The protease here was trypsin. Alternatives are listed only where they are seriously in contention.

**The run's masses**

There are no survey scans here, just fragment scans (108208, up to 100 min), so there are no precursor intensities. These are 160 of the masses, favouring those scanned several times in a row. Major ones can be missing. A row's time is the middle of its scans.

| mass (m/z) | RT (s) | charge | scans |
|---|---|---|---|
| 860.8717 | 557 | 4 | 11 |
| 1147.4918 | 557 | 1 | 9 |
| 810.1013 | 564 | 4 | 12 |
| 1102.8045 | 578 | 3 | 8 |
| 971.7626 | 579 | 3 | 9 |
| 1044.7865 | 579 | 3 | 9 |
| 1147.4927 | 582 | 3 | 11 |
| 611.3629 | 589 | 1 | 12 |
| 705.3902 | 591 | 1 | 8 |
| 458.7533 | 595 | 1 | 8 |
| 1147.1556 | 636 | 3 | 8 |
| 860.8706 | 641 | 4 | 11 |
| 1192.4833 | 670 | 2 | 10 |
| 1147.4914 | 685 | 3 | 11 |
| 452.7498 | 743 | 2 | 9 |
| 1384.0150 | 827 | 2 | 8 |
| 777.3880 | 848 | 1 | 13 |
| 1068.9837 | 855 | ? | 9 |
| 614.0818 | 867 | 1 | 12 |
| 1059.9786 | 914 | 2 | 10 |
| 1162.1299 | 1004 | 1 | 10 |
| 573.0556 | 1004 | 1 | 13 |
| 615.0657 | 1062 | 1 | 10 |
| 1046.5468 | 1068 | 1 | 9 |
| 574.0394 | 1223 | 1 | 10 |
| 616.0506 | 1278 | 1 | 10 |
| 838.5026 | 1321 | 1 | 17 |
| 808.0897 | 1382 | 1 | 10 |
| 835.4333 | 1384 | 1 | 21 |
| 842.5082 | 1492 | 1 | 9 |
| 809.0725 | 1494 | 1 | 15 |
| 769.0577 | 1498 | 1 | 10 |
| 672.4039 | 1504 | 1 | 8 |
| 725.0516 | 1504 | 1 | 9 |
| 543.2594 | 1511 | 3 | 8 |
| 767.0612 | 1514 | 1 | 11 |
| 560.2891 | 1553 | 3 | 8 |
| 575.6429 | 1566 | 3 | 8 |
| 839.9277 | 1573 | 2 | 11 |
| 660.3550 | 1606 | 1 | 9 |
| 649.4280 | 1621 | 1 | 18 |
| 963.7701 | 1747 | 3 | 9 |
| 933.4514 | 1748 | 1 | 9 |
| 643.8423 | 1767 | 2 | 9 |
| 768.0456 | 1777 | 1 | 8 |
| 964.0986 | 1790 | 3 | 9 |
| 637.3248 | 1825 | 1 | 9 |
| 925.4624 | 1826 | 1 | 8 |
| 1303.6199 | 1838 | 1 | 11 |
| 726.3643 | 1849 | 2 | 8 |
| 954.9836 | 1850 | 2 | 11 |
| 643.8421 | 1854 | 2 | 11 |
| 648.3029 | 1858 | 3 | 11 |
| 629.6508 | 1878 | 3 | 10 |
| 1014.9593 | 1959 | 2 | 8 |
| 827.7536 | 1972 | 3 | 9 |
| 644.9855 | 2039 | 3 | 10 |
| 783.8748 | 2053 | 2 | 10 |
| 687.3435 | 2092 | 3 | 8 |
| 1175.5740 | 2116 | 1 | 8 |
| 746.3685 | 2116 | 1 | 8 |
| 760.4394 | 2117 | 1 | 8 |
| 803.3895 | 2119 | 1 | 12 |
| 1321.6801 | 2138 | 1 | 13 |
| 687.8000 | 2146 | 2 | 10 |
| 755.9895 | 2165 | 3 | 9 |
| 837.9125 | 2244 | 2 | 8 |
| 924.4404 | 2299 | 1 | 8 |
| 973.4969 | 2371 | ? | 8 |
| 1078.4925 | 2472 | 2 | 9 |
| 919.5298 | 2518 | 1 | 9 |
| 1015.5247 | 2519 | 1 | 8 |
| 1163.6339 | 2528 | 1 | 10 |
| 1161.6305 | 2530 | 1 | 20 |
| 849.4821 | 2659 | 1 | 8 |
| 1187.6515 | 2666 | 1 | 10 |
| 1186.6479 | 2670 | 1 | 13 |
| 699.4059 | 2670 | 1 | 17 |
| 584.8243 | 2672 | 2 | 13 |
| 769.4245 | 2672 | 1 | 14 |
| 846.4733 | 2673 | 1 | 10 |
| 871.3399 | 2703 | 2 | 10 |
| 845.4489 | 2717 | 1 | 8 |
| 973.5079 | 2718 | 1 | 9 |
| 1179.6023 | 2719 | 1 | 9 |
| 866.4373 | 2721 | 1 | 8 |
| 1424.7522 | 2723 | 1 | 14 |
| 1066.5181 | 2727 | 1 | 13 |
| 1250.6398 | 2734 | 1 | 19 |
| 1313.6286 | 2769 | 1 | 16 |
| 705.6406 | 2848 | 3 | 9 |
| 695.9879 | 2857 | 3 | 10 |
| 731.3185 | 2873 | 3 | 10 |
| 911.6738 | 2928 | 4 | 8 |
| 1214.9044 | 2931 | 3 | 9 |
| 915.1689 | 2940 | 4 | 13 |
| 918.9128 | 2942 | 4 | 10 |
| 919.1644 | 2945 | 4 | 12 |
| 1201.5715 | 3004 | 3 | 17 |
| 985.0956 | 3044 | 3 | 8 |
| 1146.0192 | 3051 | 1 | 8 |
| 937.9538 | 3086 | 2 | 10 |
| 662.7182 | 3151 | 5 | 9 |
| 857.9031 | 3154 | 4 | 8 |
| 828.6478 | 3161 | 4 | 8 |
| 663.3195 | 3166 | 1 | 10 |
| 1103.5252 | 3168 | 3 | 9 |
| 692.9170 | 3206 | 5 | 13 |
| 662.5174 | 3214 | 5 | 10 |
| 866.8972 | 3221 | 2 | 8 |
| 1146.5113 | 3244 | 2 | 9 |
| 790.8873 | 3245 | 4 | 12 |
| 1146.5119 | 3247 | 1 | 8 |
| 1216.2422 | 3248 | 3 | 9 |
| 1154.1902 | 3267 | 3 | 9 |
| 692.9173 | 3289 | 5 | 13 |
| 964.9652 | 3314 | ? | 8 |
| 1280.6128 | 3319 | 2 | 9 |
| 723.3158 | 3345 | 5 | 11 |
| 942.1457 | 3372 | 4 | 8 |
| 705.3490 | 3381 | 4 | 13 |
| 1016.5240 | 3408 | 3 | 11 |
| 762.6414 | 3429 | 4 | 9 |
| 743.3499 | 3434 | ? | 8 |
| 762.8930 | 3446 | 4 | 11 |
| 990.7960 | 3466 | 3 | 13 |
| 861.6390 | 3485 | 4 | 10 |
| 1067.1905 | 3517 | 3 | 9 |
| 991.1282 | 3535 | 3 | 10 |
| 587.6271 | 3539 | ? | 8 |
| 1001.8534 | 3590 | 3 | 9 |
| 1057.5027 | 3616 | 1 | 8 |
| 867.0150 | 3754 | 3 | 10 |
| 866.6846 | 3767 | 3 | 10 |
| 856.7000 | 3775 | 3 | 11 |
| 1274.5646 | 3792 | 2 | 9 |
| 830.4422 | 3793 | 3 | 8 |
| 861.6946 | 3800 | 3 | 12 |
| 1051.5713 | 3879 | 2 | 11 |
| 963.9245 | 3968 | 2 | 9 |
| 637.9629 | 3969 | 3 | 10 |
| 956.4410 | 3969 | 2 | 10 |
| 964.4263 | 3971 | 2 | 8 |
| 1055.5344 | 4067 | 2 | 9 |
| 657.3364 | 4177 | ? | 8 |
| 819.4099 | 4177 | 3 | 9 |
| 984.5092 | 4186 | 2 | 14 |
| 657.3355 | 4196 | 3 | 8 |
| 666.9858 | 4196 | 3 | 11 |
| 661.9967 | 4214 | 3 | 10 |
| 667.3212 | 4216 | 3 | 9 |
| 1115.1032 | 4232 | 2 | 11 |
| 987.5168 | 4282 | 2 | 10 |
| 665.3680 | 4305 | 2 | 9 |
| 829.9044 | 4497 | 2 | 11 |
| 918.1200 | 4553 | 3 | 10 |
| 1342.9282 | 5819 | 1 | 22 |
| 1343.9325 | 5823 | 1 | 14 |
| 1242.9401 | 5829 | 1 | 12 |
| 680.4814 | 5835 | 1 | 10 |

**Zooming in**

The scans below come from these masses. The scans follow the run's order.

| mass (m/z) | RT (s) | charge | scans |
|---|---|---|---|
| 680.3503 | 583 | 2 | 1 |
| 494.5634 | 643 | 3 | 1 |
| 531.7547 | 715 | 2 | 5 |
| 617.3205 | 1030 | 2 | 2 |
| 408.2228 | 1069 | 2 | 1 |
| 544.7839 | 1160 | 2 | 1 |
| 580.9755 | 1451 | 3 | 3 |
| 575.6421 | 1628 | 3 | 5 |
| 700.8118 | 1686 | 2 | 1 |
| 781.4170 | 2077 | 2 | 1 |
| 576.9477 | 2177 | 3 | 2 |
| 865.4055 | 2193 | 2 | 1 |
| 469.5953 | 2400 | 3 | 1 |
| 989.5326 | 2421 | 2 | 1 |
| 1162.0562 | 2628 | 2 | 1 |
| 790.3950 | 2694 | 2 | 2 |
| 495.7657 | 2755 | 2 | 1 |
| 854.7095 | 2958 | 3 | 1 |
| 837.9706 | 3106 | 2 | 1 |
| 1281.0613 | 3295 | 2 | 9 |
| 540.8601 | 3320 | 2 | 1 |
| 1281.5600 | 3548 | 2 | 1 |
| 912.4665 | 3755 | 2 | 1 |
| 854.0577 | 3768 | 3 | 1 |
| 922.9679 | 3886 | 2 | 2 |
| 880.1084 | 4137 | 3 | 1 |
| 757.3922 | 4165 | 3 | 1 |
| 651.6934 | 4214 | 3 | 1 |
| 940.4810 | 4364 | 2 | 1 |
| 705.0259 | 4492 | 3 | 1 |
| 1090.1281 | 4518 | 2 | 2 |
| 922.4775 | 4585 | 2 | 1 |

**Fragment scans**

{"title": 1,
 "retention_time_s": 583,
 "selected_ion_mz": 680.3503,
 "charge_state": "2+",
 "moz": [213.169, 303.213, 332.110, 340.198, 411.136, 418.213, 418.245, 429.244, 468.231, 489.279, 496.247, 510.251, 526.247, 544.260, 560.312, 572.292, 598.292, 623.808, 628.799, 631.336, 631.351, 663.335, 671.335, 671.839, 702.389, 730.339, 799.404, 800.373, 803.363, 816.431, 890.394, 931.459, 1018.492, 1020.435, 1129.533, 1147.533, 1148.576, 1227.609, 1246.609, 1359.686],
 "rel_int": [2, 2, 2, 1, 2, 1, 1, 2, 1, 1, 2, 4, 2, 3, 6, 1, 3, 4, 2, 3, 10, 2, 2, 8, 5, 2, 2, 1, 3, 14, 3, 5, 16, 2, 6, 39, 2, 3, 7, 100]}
ID: LVESDNAAAADRK (near certain, 99%)
Ions assigned: 303.213: y2, 332.110: ESD internal, 418.245: y3, 489.279: y4, 526.247: b5-H2O, 544.260: b5, 560.312: y5, 598.292: b12-H2O^2, 623.808: y12^2, 631.351: y6, 671.335: precursor-H2O^2, 671.839: precursor-NH3^2, 702.389: y7, 799.404: y8-NH3, 800.373: b8, 816.431: y8, 931.459: y9, 1018.492: y10, 1129.533: y11-H2O, 1147.533: y11, 1246.609: y12, 1359.686: precursor

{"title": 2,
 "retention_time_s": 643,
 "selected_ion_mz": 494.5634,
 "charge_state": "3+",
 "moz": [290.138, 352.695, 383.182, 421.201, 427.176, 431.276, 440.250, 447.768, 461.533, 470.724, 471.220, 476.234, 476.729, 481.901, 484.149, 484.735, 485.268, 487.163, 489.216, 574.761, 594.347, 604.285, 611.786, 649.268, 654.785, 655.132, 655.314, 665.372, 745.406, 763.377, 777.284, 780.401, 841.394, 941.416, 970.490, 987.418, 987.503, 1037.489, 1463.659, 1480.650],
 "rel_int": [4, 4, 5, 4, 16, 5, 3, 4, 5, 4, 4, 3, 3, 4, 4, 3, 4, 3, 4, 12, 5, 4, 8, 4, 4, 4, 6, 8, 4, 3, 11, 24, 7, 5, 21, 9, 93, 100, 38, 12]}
ID: QMGQPC(cam)DAYQKR (near certain, 99%)
Ions assigned: 427.176: b4-H2O, 431.276: y3, 470.724: y7^2, 574.761: y9-NH3^2, 594.347: y4, 611.786: y10^2, 665.372: y5, 763.377: y6-NH3, 780.401: y6, 1037.489: y8

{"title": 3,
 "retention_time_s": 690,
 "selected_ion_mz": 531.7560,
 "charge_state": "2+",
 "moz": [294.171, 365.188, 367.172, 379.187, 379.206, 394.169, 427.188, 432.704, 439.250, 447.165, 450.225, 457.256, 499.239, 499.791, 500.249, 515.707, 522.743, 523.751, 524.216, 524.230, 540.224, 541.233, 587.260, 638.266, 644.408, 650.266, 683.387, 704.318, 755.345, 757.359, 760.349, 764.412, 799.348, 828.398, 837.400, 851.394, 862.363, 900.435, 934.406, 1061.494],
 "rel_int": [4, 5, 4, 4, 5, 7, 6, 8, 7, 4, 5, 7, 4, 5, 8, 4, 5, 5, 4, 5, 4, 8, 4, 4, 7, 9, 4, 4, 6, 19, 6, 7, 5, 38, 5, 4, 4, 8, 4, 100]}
ID: YAASHEWAK (very likely, 90%)
Ions assigned: 367.172: AASH internal, 379.187: y6^2, 450.225: y8^2, 522.743: precursor-H2O^2, 540.224: SHEW internal, 757.359: y6, 828.398: y7

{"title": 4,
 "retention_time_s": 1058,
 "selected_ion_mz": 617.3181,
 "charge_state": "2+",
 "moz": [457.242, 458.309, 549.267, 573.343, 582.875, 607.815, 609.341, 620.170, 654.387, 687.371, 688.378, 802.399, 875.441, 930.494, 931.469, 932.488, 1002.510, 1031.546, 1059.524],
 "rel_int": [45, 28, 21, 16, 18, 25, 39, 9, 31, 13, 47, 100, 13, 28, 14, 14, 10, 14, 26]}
ID: AMTKDNN(deam)LLGR (very likely, 85%); alternatively AMTKDN(deam)NLLGR (long shot, 10%)
Same sequence; the site is what is uncertain.
Ions assigned (best match): 457.242: y8-NH3^2, 458.309: y4, 573.343: y5, 687.371: y6, 802.399: y7, 930.494: y8, 1002.510: b9, 1031.546: y9, 1059.524: b10

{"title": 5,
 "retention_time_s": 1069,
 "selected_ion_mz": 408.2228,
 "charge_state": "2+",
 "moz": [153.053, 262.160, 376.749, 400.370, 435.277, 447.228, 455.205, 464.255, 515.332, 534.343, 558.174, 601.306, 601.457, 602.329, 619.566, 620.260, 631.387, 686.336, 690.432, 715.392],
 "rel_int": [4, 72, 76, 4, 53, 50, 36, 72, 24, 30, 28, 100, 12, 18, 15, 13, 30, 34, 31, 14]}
ID: no peptide assigned

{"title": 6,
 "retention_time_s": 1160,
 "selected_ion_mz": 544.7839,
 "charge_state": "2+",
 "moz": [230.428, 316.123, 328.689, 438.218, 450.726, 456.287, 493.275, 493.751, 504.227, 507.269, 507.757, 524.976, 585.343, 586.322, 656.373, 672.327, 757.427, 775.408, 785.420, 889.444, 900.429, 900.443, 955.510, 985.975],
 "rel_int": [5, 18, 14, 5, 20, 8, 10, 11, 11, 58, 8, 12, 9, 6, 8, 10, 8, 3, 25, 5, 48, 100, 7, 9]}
ID: ISRVEAEDLG (near certain, 99%)
Ions assigned: 328.689: b6^2, 450.726: b8^2, 456.287: b4, 504.227: y5, 507.269: b9^2, 585.343: b5, 656.373: b6, 785.420: b7, 900.443: b8

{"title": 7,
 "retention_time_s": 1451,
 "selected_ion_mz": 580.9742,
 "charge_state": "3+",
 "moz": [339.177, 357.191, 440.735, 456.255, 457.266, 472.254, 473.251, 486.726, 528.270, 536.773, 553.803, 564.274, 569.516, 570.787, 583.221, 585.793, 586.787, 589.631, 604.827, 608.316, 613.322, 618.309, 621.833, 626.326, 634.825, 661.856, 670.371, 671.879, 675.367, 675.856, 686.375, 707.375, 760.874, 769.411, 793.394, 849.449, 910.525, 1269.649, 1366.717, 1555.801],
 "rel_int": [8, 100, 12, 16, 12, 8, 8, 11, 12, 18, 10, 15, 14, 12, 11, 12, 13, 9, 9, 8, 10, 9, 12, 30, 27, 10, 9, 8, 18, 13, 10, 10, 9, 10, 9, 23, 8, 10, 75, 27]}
ID: GQPREPQVYTLPP(ox)SR (long shot, 20%); alternatively GQPREPQVYTLP(ox)PSR (long shot, 15%)
Same sequence; the site is what is uncertain.
Ions assigned (best match): 357.191: y3-H2O, 472.254: y4, 528.270: b9^2, 608.316: PREPQ internal, 626.326: b11-H2O^2, 686.375: y6, 769.411: y13-H2O^2, 793.394: b7, 849.449: y7, 1269.649: b11, 1366.717: b12, 1555.801: y13

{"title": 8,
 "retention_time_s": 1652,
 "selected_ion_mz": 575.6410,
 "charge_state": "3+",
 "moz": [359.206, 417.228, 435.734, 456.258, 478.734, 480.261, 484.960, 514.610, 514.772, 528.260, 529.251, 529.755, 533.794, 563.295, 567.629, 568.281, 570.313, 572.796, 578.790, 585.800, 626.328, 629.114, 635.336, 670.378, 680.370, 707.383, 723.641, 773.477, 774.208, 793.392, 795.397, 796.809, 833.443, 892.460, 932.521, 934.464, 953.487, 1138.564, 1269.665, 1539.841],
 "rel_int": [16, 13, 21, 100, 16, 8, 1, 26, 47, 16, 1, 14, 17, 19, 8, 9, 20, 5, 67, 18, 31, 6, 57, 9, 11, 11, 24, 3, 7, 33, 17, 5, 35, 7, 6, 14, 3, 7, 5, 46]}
ID: GQPREPQVYTLPPSR (near certain, 99%)
Ions assigned: 359.206: y3, 417.228: y7^2, 456.258: y4, 528.260: b9^2, 568.281: b5, 570.313: y10-H2O^2, 578.790: b10^2, 626.328: b11-H2O^2, 635.336: b11^2, 670.378: y6, 707.383: PREPQV internal, 793.392: b7, 833.443: y7, 892.460: b8, 932.521: y8, 1138.564: b10-H2O, 1269.665: b11, 1539.841: y13

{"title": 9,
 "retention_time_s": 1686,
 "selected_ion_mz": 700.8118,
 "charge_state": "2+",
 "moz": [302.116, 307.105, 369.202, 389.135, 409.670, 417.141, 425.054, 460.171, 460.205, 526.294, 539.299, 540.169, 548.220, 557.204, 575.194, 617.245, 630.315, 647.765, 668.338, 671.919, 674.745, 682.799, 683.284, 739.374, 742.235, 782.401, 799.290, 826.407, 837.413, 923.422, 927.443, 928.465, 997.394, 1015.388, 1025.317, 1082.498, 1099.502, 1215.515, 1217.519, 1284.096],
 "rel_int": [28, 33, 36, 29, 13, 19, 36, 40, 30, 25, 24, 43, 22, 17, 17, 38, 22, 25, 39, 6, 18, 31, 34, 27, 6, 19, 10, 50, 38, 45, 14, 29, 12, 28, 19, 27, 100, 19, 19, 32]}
ID: WDN(deam)GTSAEAVAAHA (very likely, 90%)
Ions assigned: 302.116: b2, 417.141: b3, 539.299: y6, 557.204: b5-H2O, 647.765: b13-NH3^2, 668.338: y7, 739.374: y8, 826.407: y9, 1099.502: y12

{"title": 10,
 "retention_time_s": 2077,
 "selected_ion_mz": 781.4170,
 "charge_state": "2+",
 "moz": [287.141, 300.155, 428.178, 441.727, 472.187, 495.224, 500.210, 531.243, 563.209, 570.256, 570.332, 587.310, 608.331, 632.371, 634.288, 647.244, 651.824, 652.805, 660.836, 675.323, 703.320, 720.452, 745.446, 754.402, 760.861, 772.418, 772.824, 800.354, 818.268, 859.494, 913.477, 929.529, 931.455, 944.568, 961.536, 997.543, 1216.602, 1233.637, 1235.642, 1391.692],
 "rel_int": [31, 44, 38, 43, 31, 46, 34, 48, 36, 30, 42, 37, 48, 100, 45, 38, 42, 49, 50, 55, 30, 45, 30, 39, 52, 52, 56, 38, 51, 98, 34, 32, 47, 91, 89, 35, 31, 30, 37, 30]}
ID: AVASSDATNITATIAR (very likely, 90%)
Ions assigned: 531.243: b6, 632.371: y6, 651.824: y13-H2O^2, 660.836: y13^2, 675.323: a8, 703.320: b8, 745.446: y7, 772.418: precursor-H2O^2, 800.354: b9-NH3, 859.494: y8, 1216.602: y12-NH3, 1233.637: y12, 1391.692: y14

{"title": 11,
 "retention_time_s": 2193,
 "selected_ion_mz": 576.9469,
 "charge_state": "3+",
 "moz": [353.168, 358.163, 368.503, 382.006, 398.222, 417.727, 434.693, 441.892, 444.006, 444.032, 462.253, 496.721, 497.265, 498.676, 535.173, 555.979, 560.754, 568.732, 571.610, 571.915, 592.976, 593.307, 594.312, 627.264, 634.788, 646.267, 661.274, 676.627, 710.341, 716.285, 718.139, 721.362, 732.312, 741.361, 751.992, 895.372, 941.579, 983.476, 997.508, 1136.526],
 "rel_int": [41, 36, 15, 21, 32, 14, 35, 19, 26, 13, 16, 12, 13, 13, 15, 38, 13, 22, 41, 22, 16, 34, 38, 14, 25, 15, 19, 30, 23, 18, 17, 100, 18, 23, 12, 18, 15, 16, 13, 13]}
ID: DDSKNTAYLQMN(deam)SLK (likely, 65%)
Ions assigned: 417.727: y7^2, 462.253: y4, 593.307: y5, 661.274: b6, 721.362: y6, 732.312: b7, 741.361: y13-NH3^2, 895.372: b8, 997.508: y8, 1136.526: b10

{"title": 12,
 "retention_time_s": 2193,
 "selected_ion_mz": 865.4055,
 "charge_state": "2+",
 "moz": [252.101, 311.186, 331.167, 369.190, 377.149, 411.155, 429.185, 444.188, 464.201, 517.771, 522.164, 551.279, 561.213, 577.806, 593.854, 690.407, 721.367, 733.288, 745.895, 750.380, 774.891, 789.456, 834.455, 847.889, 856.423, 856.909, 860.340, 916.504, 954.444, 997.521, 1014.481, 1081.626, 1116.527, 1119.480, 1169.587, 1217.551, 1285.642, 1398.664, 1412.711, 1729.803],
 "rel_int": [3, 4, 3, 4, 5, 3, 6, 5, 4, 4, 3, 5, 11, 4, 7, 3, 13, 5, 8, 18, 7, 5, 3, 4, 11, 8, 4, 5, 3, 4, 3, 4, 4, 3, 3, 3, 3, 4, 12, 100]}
ID: DDSKN(deam)TAYLQ(deam)MNSLK (long shot, 35%); alternatively DDSKN(deam)TAYLQMN(deam)SLK (long shot, 30%)
Same sequence; the site is what is uncertain.
Ions assigned (best match): 561.213: b5, 721.367: y6, 733.288: b7, 750.380: y13^2, 834.455: y7, 997.521: y8, 1169.587: y10, 1412.711: y12, 1729.803: precursor

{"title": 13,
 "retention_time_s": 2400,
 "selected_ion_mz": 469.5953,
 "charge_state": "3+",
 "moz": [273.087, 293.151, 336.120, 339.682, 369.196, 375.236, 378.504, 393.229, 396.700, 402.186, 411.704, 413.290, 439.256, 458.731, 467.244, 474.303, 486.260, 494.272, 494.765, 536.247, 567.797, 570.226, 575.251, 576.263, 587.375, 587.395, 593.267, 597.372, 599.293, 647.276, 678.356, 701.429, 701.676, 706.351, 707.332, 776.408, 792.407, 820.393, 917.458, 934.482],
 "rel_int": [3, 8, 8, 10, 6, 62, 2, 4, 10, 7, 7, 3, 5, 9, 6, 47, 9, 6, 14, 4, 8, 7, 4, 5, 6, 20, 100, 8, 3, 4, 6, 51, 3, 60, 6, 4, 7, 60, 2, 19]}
ID: TRYDGINLVTVR (near certain, 99%)
Ions assigned: 336.120: YDG internal, 375.236: y3, 402.186: b7-NH3^2, 458.731: b8-NH3^2, 467.244: b8^2, 474.303: y4, 536.247: b4, 575.251: b5-H2O, 593.267: b5, 678.356: a6, 701.429: y6, 706.351: b6, 820.393: b7

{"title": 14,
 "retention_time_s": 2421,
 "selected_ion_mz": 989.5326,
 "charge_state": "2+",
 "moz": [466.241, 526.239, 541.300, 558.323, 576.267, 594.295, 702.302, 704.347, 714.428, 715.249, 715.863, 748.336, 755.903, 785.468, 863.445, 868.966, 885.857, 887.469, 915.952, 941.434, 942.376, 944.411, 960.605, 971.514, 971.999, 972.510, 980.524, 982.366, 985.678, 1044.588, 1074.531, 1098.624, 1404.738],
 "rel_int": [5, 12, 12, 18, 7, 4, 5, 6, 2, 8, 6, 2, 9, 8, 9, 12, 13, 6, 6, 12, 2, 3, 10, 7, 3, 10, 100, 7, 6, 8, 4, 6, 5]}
ID: unidentified

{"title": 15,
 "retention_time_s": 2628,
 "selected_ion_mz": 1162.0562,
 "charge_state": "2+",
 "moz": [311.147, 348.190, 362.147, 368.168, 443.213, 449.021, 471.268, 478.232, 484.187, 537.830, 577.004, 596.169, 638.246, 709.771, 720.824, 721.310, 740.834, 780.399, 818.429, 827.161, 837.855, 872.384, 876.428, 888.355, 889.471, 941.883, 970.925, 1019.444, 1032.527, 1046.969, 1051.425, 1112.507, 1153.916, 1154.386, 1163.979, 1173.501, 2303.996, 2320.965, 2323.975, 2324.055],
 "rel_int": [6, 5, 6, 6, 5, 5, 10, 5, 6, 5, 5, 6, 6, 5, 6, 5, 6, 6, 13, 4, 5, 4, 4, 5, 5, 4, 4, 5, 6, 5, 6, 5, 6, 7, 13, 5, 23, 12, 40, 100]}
ID: TFVEVDEN(deam)GTQAAAATGAVVSER (toss-up, 50%)
Ions assigned: 348.190: b3, 818.429: y8, 889.471: y9

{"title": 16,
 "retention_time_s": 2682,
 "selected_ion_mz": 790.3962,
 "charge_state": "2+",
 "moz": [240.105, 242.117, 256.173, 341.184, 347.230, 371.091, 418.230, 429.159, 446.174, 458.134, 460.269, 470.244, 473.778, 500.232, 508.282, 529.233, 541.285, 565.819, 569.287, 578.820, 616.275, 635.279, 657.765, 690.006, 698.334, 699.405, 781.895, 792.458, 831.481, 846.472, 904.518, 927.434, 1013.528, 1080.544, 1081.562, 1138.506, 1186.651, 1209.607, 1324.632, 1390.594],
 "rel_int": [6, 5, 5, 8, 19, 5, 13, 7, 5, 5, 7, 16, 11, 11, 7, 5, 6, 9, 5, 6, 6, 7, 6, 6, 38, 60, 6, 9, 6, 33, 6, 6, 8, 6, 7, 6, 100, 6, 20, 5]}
ID: AIAN(deam)EC(cam)QANFISIK (very likely, 85%)
Ions assigned: 347.230: y3, 500.232: b5, 698.334: y12^2, 781.895: precursor-NH3^2, 792.458: y7, 1080.544: y9, 1209.607: y10, 1324.632: y11

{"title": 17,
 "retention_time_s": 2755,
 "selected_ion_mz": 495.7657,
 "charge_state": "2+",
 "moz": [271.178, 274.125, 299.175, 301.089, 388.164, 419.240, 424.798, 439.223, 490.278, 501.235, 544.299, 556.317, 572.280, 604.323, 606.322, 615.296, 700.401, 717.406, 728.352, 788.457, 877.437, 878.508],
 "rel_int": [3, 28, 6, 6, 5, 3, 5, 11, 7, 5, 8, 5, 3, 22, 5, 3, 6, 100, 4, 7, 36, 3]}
ID: LC(cam)LNAMIR (near certain, 99%)
Ions assigned: 271.178: y2-NH3, 274.125: b2, 388.164: C(cam)LN internal, 419.240: y3, 439.223: y7^2, 490.278: y4, 572.280: b5, 604.323: y5, 717.406: y6, 877.437: y7

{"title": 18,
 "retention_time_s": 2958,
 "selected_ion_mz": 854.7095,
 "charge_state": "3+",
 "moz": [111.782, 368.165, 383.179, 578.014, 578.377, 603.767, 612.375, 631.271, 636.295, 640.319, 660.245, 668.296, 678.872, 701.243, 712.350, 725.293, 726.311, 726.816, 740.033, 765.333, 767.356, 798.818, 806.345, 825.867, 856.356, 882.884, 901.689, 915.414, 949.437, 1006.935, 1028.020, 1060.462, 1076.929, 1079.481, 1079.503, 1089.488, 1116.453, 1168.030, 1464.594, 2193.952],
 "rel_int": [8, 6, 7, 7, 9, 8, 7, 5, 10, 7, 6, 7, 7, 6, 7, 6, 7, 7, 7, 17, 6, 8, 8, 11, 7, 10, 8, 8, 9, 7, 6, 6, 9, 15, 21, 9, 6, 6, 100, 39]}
ID: GFYPSDISVEWESNGQPEN(deam)NYK as its M+1 isotope (long shot, 35%); alternatively GFYPSDISVEWESN(deam)GQPEN(deam)NYK (long shot, 10%); alternatively GFYPSDISVEWESN(deam)GQPENN(deam)YK (long shot, 5%)
Ions assigned (best match): 368.165: b3, 383.179: y6^2, 668.296: y5, 882.884: y15-NH3^2

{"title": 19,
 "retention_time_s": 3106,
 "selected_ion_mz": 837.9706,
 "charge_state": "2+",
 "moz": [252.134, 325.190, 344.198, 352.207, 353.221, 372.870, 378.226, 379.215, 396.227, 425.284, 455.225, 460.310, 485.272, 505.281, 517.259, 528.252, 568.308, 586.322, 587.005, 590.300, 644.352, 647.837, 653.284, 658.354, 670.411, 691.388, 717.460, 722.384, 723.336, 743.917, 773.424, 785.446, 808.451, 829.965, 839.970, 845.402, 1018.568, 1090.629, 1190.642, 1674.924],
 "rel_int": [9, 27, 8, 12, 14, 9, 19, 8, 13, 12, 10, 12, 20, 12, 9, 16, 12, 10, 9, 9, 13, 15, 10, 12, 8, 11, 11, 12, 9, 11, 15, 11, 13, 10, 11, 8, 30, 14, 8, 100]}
ID: LGATAATADSVKELLSK (very likely, 90%)
Ions assigned: 325.190: b4-H2O, 396.227: b5-H2O, 460.310: y4, 485.272: b6, 568.308: b7-H2O, 586.322: b7, 658.354: y13-NH3^2, 717.460: y6, 743.917: y15-H2O^2, 1018.568: y9, 1190.642: y11, 1674.924: precursor

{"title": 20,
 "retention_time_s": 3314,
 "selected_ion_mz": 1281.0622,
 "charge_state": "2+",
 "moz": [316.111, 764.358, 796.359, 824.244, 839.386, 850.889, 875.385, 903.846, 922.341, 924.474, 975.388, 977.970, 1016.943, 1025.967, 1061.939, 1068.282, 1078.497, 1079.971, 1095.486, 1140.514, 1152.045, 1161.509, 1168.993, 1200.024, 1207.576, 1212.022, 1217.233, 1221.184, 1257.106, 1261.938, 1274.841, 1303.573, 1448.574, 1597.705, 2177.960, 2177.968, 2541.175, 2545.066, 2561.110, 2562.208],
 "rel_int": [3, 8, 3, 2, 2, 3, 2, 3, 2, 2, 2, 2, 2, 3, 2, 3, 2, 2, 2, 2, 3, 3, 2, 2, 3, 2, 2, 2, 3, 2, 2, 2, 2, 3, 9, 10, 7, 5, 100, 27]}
ID: GFYPSDISVEWESN(deam)GQPENNYK (toss-up, 45%); alternatively GFYPSDISVEWESNGQPENNYK as its M+1 isotope (long shot, 10%)
Ions assigned (best match): 764.358: y6, 875.385: y7-NH3, 1095.486: b10, 2561.110: precursor

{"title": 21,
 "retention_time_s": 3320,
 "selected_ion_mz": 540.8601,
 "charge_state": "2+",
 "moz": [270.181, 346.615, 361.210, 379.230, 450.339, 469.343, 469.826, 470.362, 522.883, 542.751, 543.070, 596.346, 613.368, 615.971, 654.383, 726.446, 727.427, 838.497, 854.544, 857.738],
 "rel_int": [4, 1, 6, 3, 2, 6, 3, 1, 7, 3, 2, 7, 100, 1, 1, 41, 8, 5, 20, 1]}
ID: IIKIPIDIR (very likely, 90%)
Ions assigned: 450.339: b4-H2O, 596.346: y5-NH3, 613.368: y5, 726.446: y6, 854.544: y7

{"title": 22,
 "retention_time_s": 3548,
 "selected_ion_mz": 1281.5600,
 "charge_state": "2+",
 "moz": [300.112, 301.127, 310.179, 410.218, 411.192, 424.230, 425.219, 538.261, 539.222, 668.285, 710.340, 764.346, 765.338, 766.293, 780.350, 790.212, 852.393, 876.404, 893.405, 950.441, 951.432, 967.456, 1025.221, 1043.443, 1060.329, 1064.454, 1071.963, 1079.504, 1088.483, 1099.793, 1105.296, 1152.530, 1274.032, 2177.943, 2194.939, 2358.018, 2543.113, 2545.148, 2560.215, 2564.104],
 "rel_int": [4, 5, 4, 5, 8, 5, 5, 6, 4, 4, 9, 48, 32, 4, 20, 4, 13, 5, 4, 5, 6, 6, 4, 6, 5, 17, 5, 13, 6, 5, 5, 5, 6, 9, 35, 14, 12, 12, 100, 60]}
ID: GFYPSDISVEWESN(deam)GQ(deam)PENNYK (long shot, 25%); alternatively GFYPSDISVEWESN(deam)GQPENNYK as its M+1 isotope (long shot, 15%); alternatively GFYPSDISVEWESN(deam)GQPENN(deam)YK (long shot, 5%)
Ions assigned (best match): 310.179: y2, 538.261: y4, 764.346: y6, 780.350: b7, 893.405: y7, 2177.943: y19-NH3, 2194.939: y19, 2358.018: y20

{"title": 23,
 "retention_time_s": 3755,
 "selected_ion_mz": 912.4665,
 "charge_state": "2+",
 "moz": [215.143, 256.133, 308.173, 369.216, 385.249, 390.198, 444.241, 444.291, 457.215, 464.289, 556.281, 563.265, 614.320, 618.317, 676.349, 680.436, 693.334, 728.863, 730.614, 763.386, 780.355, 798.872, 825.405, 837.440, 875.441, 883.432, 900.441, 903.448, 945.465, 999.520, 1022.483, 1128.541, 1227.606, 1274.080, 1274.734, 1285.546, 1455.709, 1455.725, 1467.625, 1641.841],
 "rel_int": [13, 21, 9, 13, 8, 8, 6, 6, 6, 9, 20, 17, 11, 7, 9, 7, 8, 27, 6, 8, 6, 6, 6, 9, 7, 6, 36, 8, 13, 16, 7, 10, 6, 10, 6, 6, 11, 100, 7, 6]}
ID: (ac)-AAAIPMVEVHSIETGEK (near certain, 99%)
Ions assigned: 256.133: b3, 369.216: b4, 556.281: PMVEV internal, 563.265: y5, 614.320: y11^2, 676.349: y6, 693.334: PMVEVH internal, 763.386: y7, 825.405: b8, 883.432: y8-NH3, 900.441: y8, 903.448: precursor-H2O^2, 999.520: y9, 1128.541: y10, 1227.606: y11, 1455.709: y13

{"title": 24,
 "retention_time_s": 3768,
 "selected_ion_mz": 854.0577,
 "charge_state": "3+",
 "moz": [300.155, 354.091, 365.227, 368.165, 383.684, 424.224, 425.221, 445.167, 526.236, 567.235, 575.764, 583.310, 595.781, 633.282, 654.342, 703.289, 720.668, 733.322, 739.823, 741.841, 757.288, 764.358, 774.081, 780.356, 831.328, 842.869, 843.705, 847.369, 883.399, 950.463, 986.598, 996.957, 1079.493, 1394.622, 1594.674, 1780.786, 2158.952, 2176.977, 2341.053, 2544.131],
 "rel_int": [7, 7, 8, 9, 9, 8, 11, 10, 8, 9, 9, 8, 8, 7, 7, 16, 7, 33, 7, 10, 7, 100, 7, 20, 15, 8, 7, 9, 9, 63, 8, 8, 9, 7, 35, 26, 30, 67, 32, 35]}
ID: GFYPSDISVEWESNGQPENNYK (very likely, 90%)
Ions assigned: 368.165: b3, 424.224: y3, 575.764: y10^2, 733.322: y12^2, 764.358: y6, 780.356: b7, 847.369: y14^2, 1594.674: y13, 1780.786: y15

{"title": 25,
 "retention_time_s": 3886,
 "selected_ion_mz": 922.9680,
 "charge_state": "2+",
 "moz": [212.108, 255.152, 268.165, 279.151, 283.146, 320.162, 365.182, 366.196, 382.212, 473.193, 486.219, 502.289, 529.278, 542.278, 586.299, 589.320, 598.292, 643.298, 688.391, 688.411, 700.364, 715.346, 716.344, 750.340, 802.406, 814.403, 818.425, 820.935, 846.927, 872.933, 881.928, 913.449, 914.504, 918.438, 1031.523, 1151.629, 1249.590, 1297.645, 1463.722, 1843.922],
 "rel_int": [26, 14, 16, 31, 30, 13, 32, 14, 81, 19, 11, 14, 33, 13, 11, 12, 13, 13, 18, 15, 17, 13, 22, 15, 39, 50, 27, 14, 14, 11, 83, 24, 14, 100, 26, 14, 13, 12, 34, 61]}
ID: NPAVFGEVLN(deam)DVEELAK (very likely, 95%)
Ions assigned: 268.165: PAV internal, 365.182: b4-NH3, 382.212: b4, 529.278: b5, 586.299: b6, 589.320: y5, 688.391: y6, 715.346: b7, 814.403: b8, 918.438: y8, 1031.523: y9, 1463.722: y13

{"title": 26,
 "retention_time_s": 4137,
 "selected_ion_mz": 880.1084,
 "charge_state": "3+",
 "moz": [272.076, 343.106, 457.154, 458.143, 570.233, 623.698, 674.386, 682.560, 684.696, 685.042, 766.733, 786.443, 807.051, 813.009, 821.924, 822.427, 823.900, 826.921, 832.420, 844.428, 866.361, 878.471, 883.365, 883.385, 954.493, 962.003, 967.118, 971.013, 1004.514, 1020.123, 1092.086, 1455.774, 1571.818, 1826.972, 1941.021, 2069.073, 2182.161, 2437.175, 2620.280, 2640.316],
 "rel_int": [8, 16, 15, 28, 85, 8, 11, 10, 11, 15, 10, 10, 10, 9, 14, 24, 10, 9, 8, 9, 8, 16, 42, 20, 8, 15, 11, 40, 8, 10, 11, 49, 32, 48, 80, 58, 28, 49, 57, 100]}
ID: (pyro)-QC(cam)ANLQNAIADAEQRGELALKDAR (very likely, 90%)
Ions assigned: 343.106: b3, 457.154: b4, 570.233: b5, 821.924: y15^2, 822.427: y15^2 iso1, 878.471: y16^2, 883.365: b8, 962.003: y18-H2O^2, 971.013: y18^2, 1571.818: y14, 1826.972: y17, 1941.021: y18, 2069.073: y19, 2182.161: y20

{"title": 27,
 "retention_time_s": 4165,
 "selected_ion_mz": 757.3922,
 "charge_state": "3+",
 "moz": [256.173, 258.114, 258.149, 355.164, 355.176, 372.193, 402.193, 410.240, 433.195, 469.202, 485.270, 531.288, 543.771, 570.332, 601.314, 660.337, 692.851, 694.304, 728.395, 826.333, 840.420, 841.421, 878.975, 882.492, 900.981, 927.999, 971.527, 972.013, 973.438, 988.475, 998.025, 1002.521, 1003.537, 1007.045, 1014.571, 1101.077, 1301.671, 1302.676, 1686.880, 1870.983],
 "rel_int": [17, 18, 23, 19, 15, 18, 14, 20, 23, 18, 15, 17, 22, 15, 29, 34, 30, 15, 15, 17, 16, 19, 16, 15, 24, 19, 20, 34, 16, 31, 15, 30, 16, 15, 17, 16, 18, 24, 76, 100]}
ID: AGEAAALDAAKGELGTALEEAVGR (very likely, 90%)
Ions assigned: 258.114: b3, 531.288: y5, 660.337: y6, 841.421: b10, 971.527: y20^2, 998.025: y21-H2O^2, 1002.521: y10, 1007.045: y21^2, 1301.671: y13, 1302.676: y13 iso1, 1686.880: y17, 1870.983: y19

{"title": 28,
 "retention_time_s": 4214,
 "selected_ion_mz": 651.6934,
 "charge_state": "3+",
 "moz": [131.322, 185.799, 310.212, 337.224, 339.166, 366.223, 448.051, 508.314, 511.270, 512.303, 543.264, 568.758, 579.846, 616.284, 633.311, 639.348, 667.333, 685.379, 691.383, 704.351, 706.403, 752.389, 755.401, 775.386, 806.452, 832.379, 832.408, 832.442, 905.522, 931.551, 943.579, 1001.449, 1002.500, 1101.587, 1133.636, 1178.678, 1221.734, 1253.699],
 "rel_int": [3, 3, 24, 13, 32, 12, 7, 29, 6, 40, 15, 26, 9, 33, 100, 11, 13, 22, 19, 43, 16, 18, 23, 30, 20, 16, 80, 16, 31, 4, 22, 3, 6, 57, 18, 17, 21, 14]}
ID: SGTVPTPLVVGLGAAC(cam)AVAGR (very likely, 90%)
Ions assigned: 310.212: PLV internal, 508.314: PTPLV internal, 616.284: y6-NH3, 633.311: y6, 704.351: y7, 775.386: y8, 832.408: y9, 1101.587: y12, 1178.678: b13

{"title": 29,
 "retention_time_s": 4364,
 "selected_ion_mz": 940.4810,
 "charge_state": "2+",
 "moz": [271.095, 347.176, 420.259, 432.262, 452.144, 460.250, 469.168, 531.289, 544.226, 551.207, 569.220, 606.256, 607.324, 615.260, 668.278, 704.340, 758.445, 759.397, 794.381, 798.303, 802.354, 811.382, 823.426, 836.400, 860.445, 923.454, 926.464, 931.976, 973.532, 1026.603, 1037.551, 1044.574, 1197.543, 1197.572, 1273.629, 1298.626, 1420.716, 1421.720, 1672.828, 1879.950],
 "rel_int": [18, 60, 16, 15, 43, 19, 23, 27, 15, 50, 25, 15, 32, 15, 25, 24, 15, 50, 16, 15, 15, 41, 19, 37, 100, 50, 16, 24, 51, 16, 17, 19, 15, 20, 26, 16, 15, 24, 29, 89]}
ID: FAQLFNDALTLDNLER (near certain, 99%)
Ions assigned: 347.176: b3, 432.262: a4, 460.250: b4, 531.289: y4, 607.324: b5, 704.340: b6-NH3, 759.397: y6, 836.400: b7, 860.445: y7, 931.976: precursor-NH3^2, 973.532: y8, 1044.574: y9, 1273.629: y11, 1420.716: y12, 1421.720: y12 iso1, 1879.950: precursor

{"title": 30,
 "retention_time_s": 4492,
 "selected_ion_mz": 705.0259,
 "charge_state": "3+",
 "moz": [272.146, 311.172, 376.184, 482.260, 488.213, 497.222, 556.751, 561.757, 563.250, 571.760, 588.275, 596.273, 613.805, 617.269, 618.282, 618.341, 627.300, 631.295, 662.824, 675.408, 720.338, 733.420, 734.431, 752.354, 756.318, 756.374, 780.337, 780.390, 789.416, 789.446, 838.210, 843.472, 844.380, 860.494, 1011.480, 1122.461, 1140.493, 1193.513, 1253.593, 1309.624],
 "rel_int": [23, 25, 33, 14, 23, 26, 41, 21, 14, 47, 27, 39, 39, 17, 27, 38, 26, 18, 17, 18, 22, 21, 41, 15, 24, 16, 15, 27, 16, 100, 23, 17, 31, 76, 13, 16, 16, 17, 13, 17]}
ID: EEKNFMVDFLAGGLSAAVSK (very likely, 90%)
Ions assigned: 488.213: b8-H2O^2, 497.222: b8^2, 561.757: b9-H2O^2, 618.282: b10-H2O^2, 618.341: y13^2, 627.300: b10^2, 662.824: b11^2, 675.408: y7, 789.446: y9, 843.472: y10-NH3, 860.494: y10, 1140.493: b9, 1253.593: b10

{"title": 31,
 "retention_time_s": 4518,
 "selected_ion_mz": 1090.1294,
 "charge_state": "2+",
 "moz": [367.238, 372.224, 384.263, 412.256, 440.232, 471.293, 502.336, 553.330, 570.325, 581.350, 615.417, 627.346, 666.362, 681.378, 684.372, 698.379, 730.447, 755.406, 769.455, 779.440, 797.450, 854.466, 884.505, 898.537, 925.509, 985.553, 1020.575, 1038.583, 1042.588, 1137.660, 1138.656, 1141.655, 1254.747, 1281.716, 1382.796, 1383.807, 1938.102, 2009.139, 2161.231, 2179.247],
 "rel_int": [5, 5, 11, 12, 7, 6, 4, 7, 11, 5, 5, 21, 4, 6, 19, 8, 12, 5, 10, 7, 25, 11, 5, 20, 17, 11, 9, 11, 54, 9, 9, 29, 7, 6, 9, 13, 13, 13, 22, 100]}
ID: AVAGLSAGGIGALVGSPADLTLIR (near certain, 99%)
Ions assigned: 384.263: y3-NH3, 412.256: b5, 502.336: y4, 570.325: b7, 615.417: y5, 627.346: b8, 666.362: b9-H2O, 684.372: b9, 730.447: y6, 769.455: a10, 779.440: b10-H2O, 797.450: b10, 854.466: b11, 884.505: y19^2, 898.537: y8, 925.509: b12, 1020.575: b13-H2O, 1038.583: b13, 1042.588: y10, 1137.660: b14, 1138.656: b14 iso1, 1141.655: y11, 1254.747: y12, 1281.716: b16, 1382.796: y14, 1383.807: y14 iso1, 1938.102: y21, 2009.139: y22, 2179.247: precursor

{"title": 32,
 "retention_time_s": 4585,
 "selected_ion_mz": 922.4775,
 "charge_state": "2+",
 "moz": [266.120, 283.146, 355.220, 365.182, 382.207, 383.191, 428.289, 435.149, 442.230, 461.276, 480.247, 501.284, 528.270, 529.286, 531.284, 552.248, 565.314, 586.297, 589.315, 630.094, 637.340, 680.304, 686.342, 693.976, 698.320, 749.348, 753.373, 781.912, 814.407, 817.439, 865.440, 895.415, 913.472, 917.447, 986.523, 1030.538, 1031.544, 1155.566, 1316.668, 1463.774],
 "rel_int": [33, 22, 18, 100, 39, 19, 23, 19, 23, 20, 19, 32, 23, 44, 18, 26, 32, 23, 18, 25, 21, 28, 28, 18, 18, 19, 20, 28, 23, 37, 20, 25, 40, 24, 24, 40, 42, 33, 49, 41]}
Relative to scan 25, this peptide measures about 0.98 Da lighter. Recurring here: scan 25's b4, b5, b6, b8 and y5. Shifted by that mass: that scan's y8 to 917.447, y9 to 1030.538.
ID: NPAVFGEVLNDVEELAK (near certain, 99%)
Ions assigned: 365.182: b4-NH3, 382.207: b4, 442.230: VLND internal, 501.284: a5, 529.286: b5, 565.314: y10^2, 586.297: b6, 589.315: y5, 698.320: b7-NH3, 814.407: b8, 865.440: y16^2, 913.472: precursor-H2O^2, 917.447: y8, 1030.538: y9, 1031.544: y9 iso1

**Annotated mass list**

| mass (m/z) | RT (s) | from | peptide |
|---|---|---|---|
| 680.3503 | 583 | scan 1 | LVESDNAAAADRK |
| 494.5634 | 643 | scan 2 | QMGQPC(cam)DAYQKR |
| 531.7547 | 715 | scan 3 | YAASHEWAK |
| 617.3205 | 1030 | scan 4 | AMTKDNN(deam)LLGR (site uncertain) |
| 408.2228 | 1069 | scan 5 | unassigned |
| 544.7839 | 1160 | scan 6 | ISRVEAEDLG |
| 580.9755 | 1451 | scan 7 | GQPREPQVYTLPP(ox)SR (only a guess) |
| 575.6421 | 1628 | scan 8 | GQPREPQVYTLPPSR |
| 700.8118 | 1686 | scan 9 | WDN(deam)GTSAEAVAAHA |
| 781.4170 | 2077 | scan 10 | AVASSDATNITATIAR |
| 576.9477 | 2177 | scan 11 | DDSKNTAYLQMN(deam)SLK (uncertain) |
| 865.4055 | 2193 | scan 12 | DDSKN(deam)TAYLQ(deam)MNSLK (only a guess) |
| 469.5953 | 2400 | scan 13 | TRYDGINLVTVR |
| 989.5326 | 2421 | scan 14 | unassigned |
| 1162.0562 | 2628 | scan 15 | TFVEVDEN(deam)GTQAAAATGAVVSER (only a guess) |
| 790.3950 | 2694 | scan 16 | AIAN(deam)EC(cam)QANFISIK |
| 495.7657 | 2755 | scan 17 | LC(cam)LNAMIR |
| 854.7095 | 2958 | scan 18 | GFYPSDISVEWESNGQPEN(deam)NYK as its M+1 isotope (only a guess) |
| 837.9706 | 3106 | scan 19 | LGATAATADSVKELLSK |
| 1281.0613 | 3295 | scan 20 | GFYPSDISVEWESN(deam)GQPENNYK (only a guess) |
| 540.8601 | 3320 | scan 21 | IIKIPIDIR |
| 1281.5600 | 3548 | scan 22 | GFYPSDISVEWESN(deam)GQ(deam)PENNYK (only a guess) |
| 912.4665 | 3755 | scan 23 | (ac)-AAAIPMVEVHSIETGEK |
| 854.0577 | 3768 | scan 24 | GFYPSDISVEWESNGQPENNYK |
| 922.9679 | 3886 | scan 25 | NPAVFGEVLN(deam)DVEELAK |
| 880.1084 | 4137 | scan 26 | (pyro)-QC(cam)ANLQNAIADAEQRGELALKDAR |
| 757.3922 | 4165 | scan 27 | AGEAAALDAAKGELGTALEEAVGR |
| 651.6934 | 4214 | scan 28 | SGTVPTPLVVGLGAAC(cam)AVAGR |
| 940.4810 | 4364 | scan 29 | FAQLFNDALTLDNLER |
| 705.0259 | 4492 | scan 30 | EEKNFMVDFLAGGLSAAVSK |
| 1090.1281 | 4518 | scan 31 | AVAGLSAGGIGALVGSPADLTLIR |
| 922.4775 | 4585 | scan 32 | NPAVFGEVLNDVEELAK |